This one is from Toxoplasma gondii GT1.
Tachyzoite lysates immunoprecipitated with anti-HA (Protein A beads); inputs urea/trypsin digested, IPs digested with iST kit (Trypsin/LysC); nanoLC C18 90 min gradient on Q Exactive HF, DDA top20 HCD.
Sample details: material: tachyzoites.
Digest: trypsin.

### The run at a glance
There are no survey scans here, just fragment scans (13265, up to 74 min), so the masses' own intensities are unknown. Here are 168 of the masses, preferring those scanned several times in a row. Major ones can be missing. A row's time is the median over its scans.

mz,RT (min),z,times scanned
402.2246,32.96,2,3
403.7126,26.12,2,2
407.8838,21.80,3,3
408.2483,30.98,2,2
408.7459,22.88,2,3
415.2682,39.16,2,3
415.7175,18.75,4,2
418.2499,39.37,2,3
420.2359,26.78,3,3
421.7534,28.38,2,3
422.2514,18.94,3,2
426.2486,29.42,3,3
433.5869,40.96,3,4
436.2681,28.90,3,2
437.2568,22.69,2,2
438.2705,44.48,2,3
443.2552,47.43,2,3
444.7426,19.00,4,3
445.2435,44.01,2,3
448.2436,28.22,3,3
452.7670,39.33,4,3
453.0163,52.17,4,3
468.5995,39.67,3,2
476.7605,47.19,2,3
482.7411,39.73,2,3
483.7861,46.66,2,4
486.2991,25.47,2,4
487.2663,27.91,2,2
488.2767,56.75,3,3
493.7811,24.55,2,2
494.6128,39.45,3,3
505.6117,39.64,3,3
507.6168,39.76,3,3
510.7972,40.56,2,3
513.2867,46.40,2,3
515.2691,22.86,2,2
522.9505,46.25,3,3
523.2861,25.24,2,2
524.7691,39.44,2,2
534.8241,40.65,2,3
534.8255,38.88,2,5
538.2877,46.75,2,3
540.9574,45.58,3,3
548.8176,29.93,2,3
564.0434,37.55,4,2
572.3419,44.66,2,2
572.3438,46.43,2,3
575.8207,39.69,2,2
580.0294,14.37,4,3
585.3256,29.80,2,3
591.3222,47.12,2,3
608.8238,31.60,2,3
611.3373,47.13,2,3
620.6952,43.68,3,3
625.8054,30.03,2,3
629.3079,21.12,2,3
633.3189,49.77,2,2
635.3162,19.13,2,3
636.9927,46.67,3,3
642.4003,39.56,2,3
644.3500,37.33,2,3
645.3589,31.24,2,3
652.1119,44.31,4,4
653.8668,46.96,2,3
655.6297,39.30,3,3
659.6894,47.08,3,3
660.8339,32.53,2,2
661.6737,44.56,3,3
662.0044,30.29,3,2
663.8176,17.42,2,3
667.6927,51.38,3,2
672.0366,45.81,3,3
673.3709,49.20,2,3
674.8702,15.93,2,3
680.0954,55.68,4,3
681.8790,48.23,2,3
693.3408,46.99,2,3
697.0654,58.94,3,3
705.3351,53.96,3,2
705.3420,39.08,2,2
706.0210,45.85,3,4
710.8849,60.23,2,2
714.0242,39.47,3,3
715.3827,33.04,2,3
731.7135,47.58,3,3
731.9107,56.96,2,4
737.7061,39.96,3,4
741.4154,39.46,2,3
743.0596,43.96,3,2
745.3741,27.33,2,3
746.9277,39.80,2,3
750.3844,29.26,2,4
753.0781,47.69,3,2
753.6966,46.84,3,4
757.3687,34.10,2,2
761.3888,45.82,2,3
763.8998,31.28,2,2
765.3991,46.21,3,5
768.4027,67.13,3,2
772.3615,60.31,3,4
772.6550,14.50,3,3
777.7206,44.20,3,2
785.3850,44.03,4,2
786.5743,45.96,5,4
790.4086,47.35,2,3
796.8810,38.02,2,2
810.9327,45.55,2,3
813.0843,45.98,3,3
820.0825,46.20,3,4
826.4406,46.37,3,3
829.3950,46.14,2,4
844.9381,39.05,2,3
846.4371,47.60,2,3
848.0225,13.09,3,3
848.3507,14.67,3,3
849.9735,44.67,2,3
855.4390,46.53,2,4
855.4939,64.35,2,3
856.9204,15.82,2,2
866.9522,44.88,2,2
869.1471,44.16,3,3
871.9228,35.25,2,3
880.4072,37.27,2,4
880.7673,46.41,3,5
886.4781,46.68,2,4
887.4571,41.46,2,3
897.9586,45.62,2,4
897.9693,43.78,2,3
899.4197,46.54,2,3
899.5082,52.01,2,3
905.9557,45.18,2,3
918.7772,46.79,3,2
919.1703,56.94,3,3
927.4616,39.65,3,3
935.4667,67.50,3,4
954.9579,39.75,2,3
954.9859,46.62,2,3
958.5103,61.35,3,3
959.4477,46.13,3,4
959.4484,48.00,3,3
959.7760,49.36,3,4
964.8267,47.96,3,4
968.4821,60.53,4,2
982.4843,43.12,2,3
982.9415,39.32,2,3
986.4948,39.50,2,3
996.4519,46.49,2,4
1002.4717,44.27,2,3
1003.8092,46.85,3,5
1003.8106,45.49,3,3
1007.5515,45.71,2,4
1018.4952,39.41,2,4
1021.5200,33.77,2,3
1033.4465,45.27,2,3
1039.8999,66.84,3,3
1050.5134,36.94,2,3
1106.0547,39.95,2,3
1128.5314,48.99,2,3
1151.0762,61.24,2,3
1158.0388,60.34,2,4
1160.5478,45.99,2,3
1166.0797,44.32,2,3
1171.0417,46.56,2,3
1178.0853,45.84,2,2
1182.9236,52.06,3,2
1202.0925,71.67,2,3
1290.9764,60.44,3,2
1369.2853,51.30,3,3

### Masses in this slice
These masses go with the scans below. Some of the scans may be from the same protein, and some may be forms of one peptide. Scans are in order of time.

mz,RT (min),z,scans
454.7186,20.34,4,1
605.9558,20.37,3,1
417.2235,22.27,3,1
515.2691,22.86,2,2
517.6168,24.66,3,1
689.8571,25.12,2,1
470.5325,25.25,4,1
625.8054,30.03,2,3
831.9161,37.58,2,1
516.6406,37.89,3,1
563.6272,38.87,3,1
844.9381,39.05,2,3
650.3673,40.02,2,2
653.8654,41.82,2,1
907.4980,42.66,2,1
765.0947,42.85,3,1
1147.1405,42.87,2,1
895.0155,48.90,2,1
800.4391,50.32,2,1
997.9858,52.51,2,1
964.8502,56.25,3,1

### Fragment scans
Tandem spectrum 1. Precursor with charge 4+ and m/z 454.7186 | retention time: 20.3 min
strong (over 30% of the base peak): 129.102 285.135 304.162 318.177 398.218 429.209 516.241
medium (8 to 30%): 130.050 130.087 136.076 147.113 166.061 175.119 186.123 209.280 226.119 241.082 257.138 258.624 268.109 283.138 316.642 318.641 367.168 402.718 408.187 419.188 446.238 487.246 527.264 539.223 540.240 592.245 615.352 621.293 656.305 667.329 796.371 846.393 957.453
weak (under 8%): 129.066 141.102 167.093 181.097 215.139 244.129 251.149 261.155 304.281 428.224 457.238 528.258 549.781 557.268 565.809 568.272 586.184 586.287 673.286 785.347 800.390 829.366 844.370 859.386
Best candidate: FHIEEEGKGVDEQGNK - 99%
Marked peaks:
ion	m/z
b2+	285.135
y1-H2O+	129.102
y3+	318.177
b3+	398.218
y4-NH3+	429.209
y1+	147.113
b4+	527.264
y1-NH3+	130.087
b5+	656.305
a2+	257.138
b11++	621.293
y4+	446.238
y8+	846.393
y2+	261.155
b6+	785.347
y5-H2O+	557.268
y4-H2O+	428.224
y8-NH3+	829.366
y2-NH3+	244.129

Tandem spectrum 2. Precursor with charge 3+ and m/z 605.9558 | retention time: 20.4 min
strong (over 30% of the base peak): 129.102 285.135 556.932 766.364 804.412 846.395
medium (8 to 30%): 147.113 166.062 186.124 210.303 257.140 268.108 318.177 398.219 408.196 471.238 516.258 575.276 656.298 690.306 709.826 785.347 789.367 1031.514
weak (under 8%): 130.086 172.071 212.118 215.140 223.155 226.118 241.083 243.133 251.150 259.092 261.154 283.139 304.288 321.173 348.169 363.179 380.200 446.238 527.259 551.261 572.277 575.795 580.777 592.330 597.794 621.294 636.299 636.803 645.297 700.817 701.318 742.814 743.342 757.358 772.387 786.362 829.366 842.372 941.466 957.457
Same neutral mass as scan 1, in a different charge state and at about the same time. Shared peaks include scan 1's b5+, b6+, b11++, y1+, y2+, y3+, y4+ and y8+.
Best candidate: FHIEEEGKGVDEQGNK - 99%
Marked peaks:
ion	m/z
b2+	285.135
y1-H2O+	129.102
y8+	846.395
y14++	766.364
y15+++	556.932
y6+	690.306
b3+	398.219
a2+	257.140
y13++	709.826
y5+	575.276
y10+	1031.514
y1+	147.113
y3+	318.177
int GK	186.124
y7+	789.367
y10++	516.258
b6+	785.347
b5+	656.298
y12++	645.297
y1-NH3+	130.086
int GN	172.071
y13-NH3++	701.318
b7+	842.372
y14-H2O++	757.358
int IE	243.133
b4+	527.259
y4+	446.238
int HI-CO	223.155
y2+	261.154
y11++	580.777
y13-H2O++	700.817
int IE-CO	215.140
int EE	259.092
y8-NH3+	829.366
y12-H2O++ M+1	636.803
b11++	621.294
y11-NH3++	572.277
int HI	251.150
int EE-H2O	241.083
y9-NH3+	957.457
y12-H2O++	636.299

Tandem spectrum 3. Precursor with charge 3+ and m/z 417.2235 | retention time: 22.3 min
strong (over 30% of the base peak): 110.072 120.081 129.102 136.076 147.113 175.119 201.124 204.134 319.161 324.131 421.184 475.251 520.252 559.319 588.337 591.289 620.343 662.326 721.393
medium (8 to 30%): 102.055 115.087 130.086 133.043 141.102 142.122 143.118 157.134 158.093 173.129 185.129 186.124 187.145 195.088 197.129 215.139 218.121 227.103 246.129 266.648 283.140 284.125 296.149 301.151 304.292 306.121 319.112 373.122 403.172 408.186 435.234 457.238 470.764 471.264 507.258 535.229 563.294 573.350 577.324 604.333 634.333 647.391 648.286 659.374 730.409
Best candidate: no confident match

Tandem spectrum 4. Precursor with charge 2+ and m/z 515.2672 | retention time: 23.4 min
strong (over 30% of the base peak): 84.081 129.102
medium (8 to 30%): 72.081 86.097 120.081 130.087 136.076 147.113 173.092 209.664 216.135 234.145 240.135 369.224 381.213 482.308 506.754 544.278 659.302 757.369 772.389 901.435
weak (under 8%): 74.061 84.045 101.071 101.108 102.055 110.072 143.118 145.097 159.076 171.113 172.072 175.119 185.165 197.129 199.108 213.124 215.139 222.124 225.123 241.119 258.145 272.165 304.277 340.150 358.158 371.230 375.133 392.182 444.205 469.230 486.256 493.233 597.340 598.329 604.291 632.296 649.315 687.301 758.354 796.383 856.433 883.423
Best candidate: KELDYFSK - 99%
Marked peaks:
ion	m/z
Imm-K-NH3	84.081
y1-H2O+	129.102
y2+	234.145
Imm-L/I	86.097
y6+	772.389
y7+	901.435
y4+	544.278
p-NH3++	506.754
y1+	147.113
Imm-F	120.081
Imm-Y	136.076
y3+	381.213
y1-NH3+	130.087
b2-H2O+	240.135
y2-H2O+	216.135
y5+	659.302
a1+	101.108
Imm-E-H2O	84.045
b2-NH3+	241.119
int LDY	392.182
int ELD	358.158
b2+	258.145
b4+	486.256
b4-NH3+	469.230
b7+	883.423
b5+	649.315
Imm-E	102.055
b5-NH3+	632.296
int ELD-H2O	340.150
b3+	371.230
b6+	796.383

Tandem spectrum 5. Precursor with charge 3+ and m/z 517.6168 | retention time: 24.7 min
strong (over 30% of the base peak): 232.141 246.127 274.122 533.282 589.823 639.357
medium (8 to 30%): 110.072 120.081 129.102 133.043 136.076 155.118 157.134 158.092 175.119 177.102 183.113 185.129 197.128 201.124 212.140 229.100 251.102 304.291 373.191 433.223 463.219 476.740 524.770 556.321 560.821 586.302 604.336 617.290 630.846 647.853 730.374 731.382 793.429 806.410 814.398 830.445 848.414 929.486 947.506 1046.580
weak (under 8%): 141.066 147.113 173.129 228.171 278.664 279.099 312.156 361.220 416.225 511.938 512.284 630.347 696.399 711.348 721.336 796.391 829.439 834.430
Best candidate: C(cam)LVLLSHAGRPDGR - 90%
Marked peaks:
ion	m/z
y12++	639.357
a2+	246.127
y11++	589.823
y2+	232.141
b2+	274.122
y10++	533.282
y9++	476.740
b3+	373.191
y1+	175.119
a1+	133.043
int LS-H2O	183.113
y1-NH3+	158.092
Imm-H	110.072
y8++	433.223
y8-NH3+	848.414
y12-NH3++	630.846
int LS	201.124
y10-NH3++	524.770
int LS-CO	173.129
p-NH3+++	511.938
y12-H2O++	630.347
y7-NH3+	711.348

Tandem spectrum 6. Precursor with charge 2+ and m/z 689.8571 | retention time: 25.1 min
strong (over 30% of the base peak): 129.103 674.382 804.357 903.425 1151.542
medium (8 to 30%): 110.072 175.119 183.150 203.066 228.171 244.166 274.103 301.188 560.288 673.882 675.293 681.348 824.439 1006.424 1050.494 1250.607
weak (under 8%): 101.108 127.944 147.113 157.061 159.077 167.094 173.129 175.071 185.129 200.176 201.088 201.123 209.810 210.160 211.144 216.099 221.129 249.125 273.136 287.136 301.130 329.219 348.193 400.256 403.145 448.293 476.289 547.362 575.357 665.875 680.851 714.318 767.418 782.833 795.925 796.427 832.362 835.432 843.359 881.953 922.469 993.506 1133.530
Best candidate: KVTFVEDC(cam)VGPK - 99%
Marked peaks:
ion	m/z
y1-H2O+	129.103
y10+	1151.542
y8+	903.425
y7+	804.357
y9+	1050.494
y3+	301.188
y11+	1250.607
y5+	560.288
b2+	228.171
y2+	244.166
p-NH3++	681.348
p-H2O++	680.851
int VT	201.123
int TF-CO	221.129
y4+	400.256
b2-H2O+	210.160
b3+	329.219
a1+	101.108
int TF	249.125
int VT-CO	173.129
y1+	147.113
a2+	200.176
b2-NH3+	211.144
y10-H2O+	1133.530
b5+	575.357
int VTF	348.193
a4+	448.293
b4+	476.289
a5+	547.362

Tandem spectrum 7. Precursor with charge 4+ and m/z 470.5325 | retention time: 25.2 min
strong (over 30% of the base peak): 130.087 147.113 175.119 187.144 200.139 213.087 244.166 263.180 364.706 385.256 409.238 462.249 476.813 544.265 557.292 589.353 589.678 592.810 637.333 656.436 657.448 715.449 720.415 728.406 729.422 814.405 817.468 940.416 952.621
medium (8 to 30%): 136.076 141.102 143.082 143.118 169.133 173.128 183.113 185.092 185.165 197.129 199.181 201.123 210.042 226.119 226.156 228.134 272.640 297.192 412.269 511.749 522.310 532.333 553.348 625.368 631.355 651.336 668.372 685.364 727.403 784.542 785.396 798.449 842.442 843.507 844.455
Best candidate: LSRPVSSAEPAKPVLSIK - 99%
Marked peaks:
ion	m/z
y6+	656.436
y9++	476.813
y1+	147.113
y1-NH3+	130.087
y9+	952.621
y17+++	589.353
b5+	553.348
b2+	201.123
a2+	173.128
b8+	798.449
b2-H2O+	183.113
int PAK	297.192
b7+	727.403
y10-H2O++	532.333

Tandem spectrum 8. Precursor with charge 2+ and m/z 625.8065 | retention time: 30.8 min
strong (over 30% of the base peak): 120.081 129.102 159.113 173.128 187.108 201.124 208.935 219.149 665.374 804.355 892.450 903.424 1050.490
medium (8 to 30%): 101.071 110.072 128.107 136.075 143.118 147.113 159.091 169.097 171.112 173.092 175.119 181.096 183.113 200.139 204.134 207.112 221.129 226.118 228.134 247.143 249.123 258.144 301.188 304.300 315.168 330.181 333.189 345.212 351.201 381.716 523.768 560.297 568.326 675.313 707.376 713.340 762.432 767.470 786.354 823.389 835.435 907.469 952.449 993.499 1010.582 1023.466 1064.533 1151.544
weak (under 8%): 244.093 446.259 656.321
Against scan 6, this peptide measures about 128.10 Da lighter. The peaks in common include scan 6's y1+, y3+, y7+, y8+, y9+ and y10+. Moved by the same mass: scan 6's b3+ to 201.124 (b2+ here).
Best candidate: VTFVEDC(cam)VGPK - 99%
Marked peaks:
ion	m/z
y7+	804.355
Imm-F	120.081
y8+	903.424
y9+	1050.490
a2+	173.128
y1-H2O+	129.102
b2+	201.124
y6+	675.313
y3+	301.188
b3-H2O+	330.181
b2-H2O+	183.113
y1+	147.113
y10+	1151.544

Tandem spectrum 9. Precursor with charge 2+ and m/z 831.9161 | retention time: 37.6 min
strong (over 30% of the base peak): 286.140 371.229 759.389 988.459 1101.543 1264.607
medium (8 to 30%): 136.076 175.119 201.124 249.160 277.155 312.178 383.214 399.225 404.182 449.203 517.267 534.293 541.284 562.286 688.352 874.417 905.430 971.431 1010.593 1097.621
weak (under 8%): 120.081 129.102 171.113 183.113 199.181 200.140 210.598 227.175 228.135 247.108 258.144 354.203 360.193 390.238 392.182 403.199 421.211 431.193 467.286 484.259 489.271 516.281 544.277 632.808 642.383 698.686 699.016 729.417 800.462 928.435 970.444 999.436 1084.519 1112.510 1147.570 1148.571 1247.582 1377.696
Best candidate: LGDIYINDAFGTAHR - 99%
Marked peaks:
ion	m/z
y9+	988.459
b3+	286.140
y10+	1101.543
y11+	1264.607
y7+	759.389
a4+	371.229
y6+	688.352
y8+	874.417
int GDIY	449.203
y5+	541.284
y1+	175.119
b5+	562.286
int IY	277.155
int IY-CO	249.160
a5+	534.293
Imm-Y	136.076
b4+	399.225
y3+	383.214
y9-NH3+	971.431
y2+	312.178
y10-NH3+	1084.519
y11-NH3+	1247.582
int IN-CO	200.140
y4+	484.259
int IYI	390.238
y11++	632.808
b2+	171.113
a3+	258.144
b5-H2O+	544.277
y9-H2O+	970.444
int IN	228.135
int DIY	392.182
y12+	1377.696
Imm-F	120.081

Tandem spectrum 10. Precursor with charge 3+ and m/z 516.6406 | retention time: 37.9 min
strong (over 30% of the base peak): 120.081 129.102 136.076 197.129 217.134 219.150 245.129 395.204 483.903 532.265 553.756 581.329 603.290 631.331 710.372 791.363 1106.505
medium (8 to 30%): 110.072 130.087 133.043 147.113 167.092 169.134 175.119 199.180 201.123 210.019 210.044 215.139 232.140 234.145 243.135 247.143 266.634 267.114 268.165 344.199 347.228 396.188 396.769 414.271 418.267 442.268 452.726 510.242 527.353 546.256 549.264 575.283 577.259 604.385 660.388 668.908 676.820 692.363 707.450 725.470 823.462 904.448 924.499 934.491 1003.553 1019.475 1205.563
Best candidate: IKATLPTLEYALSK - 99%
Marked peaks:
ion	m/z
y1-H2O+	129.102
Imm-Y	136.076
y6+	710.372
y5+	581.329
y7+	823.462
y2+	234.145
y1+	147.113
y9-H2O+	1003.553
y4+	418.267
y1-NH3+	130.087
b7-H2O+	707.450
y3+	347.228
b5+	527.353
y8+	924.499
b4+	414.271
y6-H2O+	692.363
y4-NH3++	201.123
Probable co-eluting peptide: VPFVSDLC(cam)VHYGR (3+), giving y1+ 175.119, b2+ 197.129, y2+ 232.140, b3+ 344.199, y3+ 395.204, y4+ 532.265, y5+ 631.331, y6+ 791.363, y7+ 904.448, y8+ 1019.475, y9+ 1106.505

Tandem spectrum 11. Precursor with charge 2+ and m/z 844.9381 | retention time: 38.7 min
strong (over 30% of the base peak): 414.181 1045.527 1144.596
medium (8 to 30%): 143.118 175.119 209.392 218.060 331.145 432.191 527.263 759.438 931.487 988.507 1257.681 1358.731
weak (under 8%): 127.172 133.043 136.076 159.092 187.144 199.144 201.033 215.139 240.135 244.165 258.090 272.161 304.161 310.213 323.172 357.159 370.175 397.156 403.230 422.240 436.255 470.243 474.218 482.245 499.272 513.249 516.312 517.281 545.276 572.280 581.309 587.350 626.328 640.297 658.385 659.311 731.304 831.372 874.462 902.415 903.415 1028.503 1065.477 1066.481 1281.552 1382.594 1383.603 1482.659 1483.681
Best candidate: GC(cam)ITIVGGGDTAALVER - 99%
Marked peaks:
ion	m/z
y11+	1045.527
y12+	1144.596
b4-H2O+	414.181
y10+	988.507
b2+	218.060
y13+	1257.681
y7+	759.438
y14+	1358.731
b4+	432.191
b5-H2O+	527.263
y9+	931.487
b3+	331.145
y1+	175.119
int IT	215.139
b6-H2O+	626.328
y3+	403.230
y8+	874.462
y2+	304.161
y5+	587.350
int IT-CO	187.144
y6+	658.385
b5+	545.276
a5+	517.281
y4+	516.312
Imm-C(cam)	133.043
y11-NH3+	1028.503

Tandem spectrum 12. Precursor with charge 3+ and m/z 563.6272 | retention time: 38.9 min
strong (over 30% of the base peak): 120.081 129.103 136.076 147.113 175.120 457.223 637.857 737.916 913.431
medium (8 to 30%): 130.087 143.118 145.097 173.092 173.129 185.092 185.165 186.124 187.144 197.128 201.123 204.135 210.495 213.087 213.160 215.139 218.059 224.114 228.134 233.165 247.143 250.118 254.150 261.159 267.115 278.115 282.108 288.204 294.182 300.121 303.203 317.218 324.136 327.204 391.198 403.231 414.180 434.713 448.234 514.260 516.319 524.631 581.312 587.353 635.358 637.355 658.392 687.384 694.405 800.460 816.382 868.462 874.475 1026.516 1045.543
Same neutral mass as scan 11, in a different charge state and at about the same time. The peaks in common include scan 11's b2+, y1+, y3+, y4+, y5+, y6+, y8+ and y11+.
Best candidate: GC(cam)ITIVGGGDTAALVER - 90%
Marked peaks:
ion	m/z
y1+	175.120
y5+	587.353
b2+	218.059
y5++	294.182
y4+	516.319
y6+	658.392
y11+	1045.543
y3+	403.231
y8+	874.475
y11-H2O++	514.260
b4-H2O+	414.180

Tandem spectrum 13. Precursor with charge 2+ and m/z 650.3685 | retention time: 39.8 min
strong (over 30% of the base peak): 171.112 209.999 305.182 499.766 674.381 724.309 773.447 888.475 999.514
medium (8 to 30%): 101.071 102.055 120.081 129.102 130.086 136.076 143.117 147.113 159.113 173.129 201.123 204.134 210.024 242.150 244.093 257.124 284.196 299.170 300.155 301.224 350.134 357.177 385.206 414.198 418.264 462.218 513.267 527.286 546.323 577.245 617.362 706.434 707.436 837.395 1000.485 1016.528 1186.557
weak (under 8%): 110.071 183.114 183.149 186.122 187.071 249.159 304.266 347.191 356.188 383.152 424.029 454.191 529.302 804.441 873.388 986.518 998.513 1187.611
Best candidate: LGIQDVGAQLTGK - 99%
Marked peaks:
ion	m/z
y7+	674.381
y9+	888.475
y8+	773.447
y10-NH3+	999.514
y3+	305.182
b2+	171.112
y10-H2O++	499.766
y10+	1016.528
y4+	418.264
a2+	143.117
y2+	204.134
Imm-Q	101.071
int QD	244.093
y1-H2O+	129.102
int IQ	242.150
y1+	147.113
b3+	284.196
y6+	617.362
y5+	546.323
y1-NH3+	130.086
int GAQ	257.124
int GIQ	299.170
b5+	527.286
int IQD	357.177
int GIQD	414.198
y10-H2O+	998.513
y5-NH3+	529.302
y2-H2O+	186.122

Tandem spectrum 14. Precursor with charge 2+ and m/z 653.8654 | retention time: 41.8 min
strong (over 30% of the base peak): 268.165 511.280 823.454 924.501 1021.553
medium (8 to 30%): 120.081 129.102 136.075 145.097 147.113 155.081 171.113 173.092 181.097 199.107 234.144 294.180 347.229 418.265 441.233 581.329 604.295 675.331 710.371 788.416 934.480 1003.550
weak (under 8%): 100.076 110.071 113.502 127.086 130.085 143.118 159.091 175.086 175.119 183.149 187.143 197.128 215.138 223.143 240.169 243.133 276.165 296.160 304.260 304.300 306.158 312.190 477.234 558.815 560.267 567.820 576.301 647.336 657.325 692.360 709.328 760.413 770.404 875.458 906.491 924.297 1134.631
Compared with scan 10, the neutral mass is about 241.18 Da lighter. Shared peaks include scan 10's y1+, y2+, y3+, y4+, y5+, y6+, y7+ and y8+. Shifted by that mass: that scan's b4+ to 173.092 (b2+ here).
Best candidate: ATLPTLEYALSK - 99%
Marked peaks:
ion	m/z
y9+	1021.553
y9++	511.280
y8+	924.501
y7+	823.454
b3-H2O+	268.165
y5+	581.329
y6+	710.371
int PT	199.107
b2+	173.092
b2-H2O+	155.081
int PTLEYA	675.331
int PT-CO	171.113
y2+	234.144
Imm-Y	136.075
y4+	418.265
int PTLE	441.233
y1-H2O+	129.102
int TLP-H2O	294.180
a2+	145.097
int PTLEY	604.295
y9-H2O+	1003.550
y1+	147.113
y3+	347.229
int PT-H2O	181.097
int TL-CO	187.143
int LEYA	477.234
int TLP	312.190
y10+	1134.631
y10++	567.820
y1-NH3+	130.085
y6-H2O+	692.360
int TL-H2O	197.128
y8-H2O+	906.491
int TL	215.138
int LE	243.133
y10-H2O++	558.815

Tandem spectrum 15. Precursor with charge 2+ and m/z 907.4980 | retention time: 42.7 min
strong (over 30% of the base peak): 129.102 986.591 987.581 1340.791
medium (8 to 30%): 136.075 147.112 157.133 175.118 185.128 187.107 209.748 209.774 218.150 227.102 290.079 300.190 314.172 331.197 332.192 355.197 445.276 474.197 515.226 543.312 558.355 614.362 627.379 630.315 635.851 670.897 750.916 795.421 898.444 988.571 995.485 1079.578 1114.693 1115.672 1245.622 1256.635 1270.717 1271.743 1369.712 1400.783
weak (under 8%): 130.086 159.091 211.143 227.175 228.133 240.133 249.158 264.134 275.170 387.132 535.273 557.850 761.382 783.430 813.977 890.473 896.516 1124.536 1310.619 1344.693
Best candidate: ALEC(cam)PEKPFLAILGGAK - 99%
Marked peaks:
ion	m/z
y10+	986.591
y13+	1340.791
y1-H2O+	129.102
y4+	332.192
b2+	185.128
y14++	750.916
int PEK	355.197
a2+	157.133
y11+	1114.693
y5+	445.276
int PE	227.102
y13++	670.897
b3+	314.172
y1+	147.112
b4+	474.197
b11+	1256.635
y6+	558.355
int EC(cam)	290.079
y2+	218.150
int C(cam)PEK	515.226
b12+	1369.712
y11++	557.850
int LGG	228.133
y1-NH3+	130.086
int EC(cam)P	387.132
int IL	227.175
y3+	275.170

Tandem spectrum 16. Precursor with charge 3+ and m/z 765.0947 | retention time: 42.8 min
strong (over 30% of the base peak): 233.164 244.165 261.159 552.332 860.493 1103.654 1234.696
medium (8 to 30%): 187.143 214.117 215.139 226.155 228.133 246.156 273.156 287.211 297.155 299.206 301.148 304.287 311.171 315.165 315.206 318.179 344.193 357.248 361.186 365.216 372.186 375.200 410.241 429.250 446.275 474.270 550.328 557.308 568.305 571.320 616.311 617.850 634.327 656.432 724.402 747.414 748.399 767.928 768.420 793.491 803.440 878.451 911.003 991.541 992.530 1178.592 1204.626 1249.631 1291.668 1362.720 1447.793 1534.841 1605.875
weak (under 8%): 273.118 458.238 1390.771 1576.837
Best candidate: FLGGVTIASGGVMPNVHSVLLPK - 99%
Marked peaks:
ion	m/z
y10+	1103.654
y2+	244.165
a2+	233.164
y11+	1234.696
b2+	261.159
y10++	552.332
a5+	446.275
int TI-CO	187.143
y16++	803.440
y7+	793.491
y2-H2O+	226.155
int NV	214.117
y15+	1534.841
y16+	1605.875
b4+	375.200
int GGVT	315.165
int TI	215.139
int PNV	311.171
y14+	1447.793
b6-H2O+	557.308
y11++	617.850
int SGGV	301.148
y3+	357.248
int PNVHSV	634.327
y15++	767.928
y6+	656.432
int LGG	228.133
y14++	724.402
b5+	474.270
b3+	318.179
y13+	1390.771
int ASGG	273.118

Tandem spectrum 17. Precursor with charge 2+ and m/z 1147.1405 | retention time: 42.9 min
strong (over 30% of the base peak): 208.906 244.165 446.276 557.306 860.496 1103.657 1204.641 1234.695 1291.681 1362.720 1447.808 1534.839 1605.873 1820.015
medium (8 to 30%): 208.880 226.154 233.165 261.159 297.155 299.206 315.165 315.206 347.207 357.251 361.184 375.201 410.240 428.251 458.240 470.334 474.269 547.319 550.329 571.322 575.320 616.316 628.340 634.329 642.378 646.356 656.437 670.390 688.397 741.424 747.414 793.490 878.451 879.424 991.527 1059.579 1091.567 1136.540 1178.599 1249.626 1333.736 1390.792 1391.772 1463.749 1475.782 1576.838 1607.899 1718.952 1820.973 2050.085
Same neutral mass as scan 16, at another charge and at about the same time. The peaks in common include scan 16's y6+, y7+, y10+, y11+, y13+, y14+, y15+ and y16+.
Best candidate: FLGGVTIASGGVMPNVHSVLLPK - 99%
Marked peaks:
ion	m/z
y16+	1605.873
y15+	1534.839
y10+	1103.657
y2+	244.165
y14+	1447.808
y11+	1234.695
b6-H2O+	557.306
a5+	446.276
y18+	1820.015
y7+	793.490
b7-H2O+	670.390
y13+	1390.792
y17+	1718.952
b5+	474.269
a2+	233.165
b6+	575.320
y3+	357.251
b4+	375.201
y6+	656.437
b2+	261.159
int PNVHSV	634.329
b21+	2050.085
b8-H2O+	741.424
y4+	470.334
int GGVT	315.165
a6+	547.319
a4+	347.207
b12+	1059.579
b7+	688.397
y2-H2O+	226.154

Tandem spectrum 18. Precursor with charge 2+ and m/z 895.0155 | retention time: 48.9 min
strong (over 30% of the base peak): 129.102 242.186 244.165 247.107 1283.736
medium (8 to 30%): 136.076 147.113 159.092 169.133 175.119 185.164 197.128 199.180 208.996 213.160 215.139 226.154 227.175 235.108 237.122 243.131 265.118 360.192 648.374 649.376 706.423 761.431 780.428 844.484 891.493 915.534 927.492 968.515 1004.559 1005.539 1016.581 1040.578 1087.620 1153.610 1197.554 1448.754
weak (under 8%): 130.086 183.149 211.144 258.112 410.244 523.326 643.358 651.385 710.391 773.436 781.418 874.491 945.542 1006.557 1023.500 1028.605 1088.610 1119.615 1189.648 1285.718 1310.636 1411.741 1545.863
Best candidate: YTLKPVAAALQEFLPK - 99%
Marked peaks:
ion	m/z
y12+	1283.736
y1-H2O+	129.102
y2+	244.165
int LK	242.186
b2-H2O+	247.107
b3-H2O+	360.192
Imm-Y	136.076
b2+	265.118
int PV	197.128
y10+	1087.620
int PV-CO	169.133
y1+	147.113
b9+	915.534
y6+	761.431
y9+	1016.581
a2+	237.122
int TL	215.139
y2-H2O+	226.154
b8+	844.484
y13++	706.423
b14++	773.436
int PVAAAL	523.326
b14+	1545.863
b12+	1285.718
int LP-CO	183.149
y8+	945.542
int LP	211.144
y1-NH3+	130.086
y7+	874.491
b10+	1028.605
b12++	643.358

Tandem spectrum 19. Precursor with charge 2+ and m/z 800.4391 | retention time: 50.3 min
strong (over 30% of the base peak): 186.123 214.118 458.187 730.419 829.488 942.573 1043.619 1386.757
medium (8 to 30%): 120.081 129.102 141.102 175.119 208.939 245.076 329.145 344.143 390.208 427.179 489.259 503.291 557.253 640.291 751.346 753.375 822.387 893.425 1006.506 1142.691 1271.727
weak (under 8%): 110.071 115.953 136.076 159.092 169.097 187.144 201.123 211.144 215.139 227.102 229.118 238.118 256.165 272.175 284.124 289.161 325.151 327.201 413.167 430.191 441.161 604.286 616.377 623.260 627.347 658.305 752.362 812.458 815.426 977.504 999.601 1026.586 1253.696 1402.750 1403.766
Best candidate: not identified

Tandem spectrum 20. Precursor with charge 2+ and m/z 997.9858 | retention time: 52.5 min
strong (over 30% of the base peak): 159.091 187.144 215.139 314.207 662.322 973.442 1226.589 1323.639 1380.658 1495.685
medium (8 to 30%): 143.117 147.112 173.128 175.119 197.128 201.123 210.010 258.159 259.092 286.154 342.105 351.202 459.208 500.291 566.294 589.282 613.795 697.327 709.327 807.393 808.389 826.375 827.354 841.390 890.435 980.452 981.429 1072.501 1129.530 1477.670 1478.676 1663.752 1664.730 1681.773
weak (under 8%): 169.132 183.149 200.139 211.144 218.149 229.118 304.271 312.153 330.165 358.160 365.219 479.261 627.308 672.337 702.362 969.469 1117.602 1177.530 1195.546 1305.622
Best candidate: TLVWN(deam)GPPGVFEMSNFAK - 99%
Marked peaks:
ion	m/z
b2+	215.139
y12++	662.322
y12+	1323.639
y14+	1495.685
a2+	187.144
y8+	973.442
y13+	1380.658
b3+	314.207
Imm-W	159.091
y11+	1226.589
y10+	1129.530
y15++	841.390
y6+	697.327
y7+	826.375
y2-NH3+	201.123
y5+	566.294
y15+	1681.773
int VW	286.154
y14-NH3+	1478.676
b4+	500.291
b2-H2O+	197.128
y9+	1072.501
int VW-CO	258.159
y14-H2O+	1477.670
y15-NH3+	1664.730
y11++	613.795
y15-H2O+	1663.752
y1+	147.112
int PPGV	351.202
y3+	365.219
y12-H2O+	1305.622
y2+	218.149
y4+	479.261
y2-H2O+	200.139
b6+	672.337

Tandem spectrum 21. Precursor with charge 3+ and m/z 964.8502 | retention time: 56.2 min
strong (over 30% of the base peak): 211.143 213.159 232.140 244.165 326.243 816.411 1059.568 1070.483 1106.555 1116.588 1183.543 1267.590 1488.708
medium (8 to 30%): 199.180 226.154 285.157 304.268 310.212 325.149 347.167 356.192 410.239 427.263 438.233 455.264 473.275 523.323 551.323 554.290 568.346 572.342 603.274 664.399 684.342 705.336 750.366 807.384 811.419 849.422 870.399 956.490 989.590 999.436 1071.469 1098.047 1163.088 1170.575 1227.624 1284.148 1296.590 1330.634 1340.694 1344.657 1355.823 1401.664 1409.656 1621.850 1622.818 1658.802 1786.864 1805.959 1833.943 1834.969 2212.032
Best candidate: LGNAVLLPAGSLQGLSAFLAEGETHVDGR - 99%
Marked peaks:
ion	m/z
y22++	1106.555
int VLL	326.243
y14+	1488.708
y10+	1070.483
y2+	232.140
b5-NH3+	438.233
b6-NH3+	551.323
y16+	1658.802
y8+	870.399
b5+	455.264
b4+	356.192
b3+	285.157
y12+	1330.634
y22-NH3++	1098.047
y9+	999.436
b6+	568.346
y6+	684.342
y13+	1401.664
y23++	1163.088
b7-NH3+	664.399
y3+	347.167
int PAGSLQ	554.290
a5+	427.263
y17+	1786.864

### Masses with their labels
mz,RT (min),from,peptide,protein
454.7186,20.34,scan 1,FHIEEEGKGVDEQGNK,Phosphoglycerate kinase (S7VZ21)
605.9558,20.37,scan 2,FHIEEEGKGVDEQGNK,Phosphoglycerate kinase (S7VZ21)
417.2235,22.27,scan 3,no label,-
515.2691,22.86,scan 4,KELDYFSK,Phosphoglycerate kinase (S7VZ21)
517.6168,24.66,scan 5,C(cam)LVLLSHAGRPDGR,Phosphoglycerate kinase (S7VZ21)
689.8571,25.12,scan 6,KVTFVEDC(cam)VGPK,Phosphoglycerate kinase (S7VZ21)
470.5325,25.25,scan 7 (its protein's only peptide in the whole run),LSRPVSSAEPAKPVLSIK,Protein FAM98A (S7VXB0) (rests on one peptide)
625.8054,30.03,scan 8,VTFVEDC(cam)VGPK,Phosphoglycerate kinase (S7VZ21)
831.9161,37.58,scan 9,LGDIYINDAFGTAHR,Phosphoglycerate kinase (S7VZ21)
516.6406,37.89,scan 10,IKATLPTLEYALSK,Phosphoglycerate kinase (S7VZ21)
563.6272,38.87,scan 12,GC(cam)ITIVGGGDTAALVER,Phosphoglycerate kinase (S7VZ21)
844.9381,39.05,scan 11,GC(cam)ITIVGGGDTAALVER,Phosphoglycerate kinase (S7VZ21)
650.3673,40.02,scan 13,LGIQDVGAQLTGK,Phosphoglycerate kinase (S7VZ21)
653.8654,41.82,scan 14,ATLPTLEYALSK,Phosphoglycerate kinase (S7VZ21)
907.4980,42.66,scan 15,ALEC(cam)PEKPFLAILGGAK,Phosphoglycerate kinase (S7VZ21)
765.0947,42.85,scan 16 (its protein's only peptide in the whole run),FLGGVTIASGGVMPNVHSVLLPK,Histone H2A (S7UYT4) (rests on one peptide)
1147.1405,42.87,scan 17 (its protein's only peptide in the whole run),FLGGVTIASGGVMPNVHSVLLPK,Histone H2A (S7UYT4) (rests on one peptide)
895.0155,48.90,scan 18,YTLKPVAAALQEFLPK,Phosphoglycerate kinase (S7VZ21)
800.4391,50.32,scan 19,no label,-
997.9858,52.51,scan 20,TLVWN(deam)GPPGVFEMSNFAK,Phosphoglycerate kinase (S7VZ21)
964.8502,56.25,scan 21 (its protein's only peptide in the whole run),LGNAVLLPAGSLQGLSAFLAEGETHVDGR,tRNA(Phe) 7-[(3-amino-3-carboxypropyl)-4-demethylwyosine(37)-N(4)]-methyltransferase (S7UVU6) (rests on one peptide)

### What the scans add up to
- Scans 1, 2, 4, 5, 6, 8, 9, 10, 11, 12, 13, 14, 15, 18 and 20: 13 peptides of Phosphoglycerate kinase (TGGT1_318230, S7VZ21). These scans cover residues 6-18, 41-54, 58-71, 76-103, 124-139, 157-171, 192-216, 333-350 and 366-382 of its 417 residues.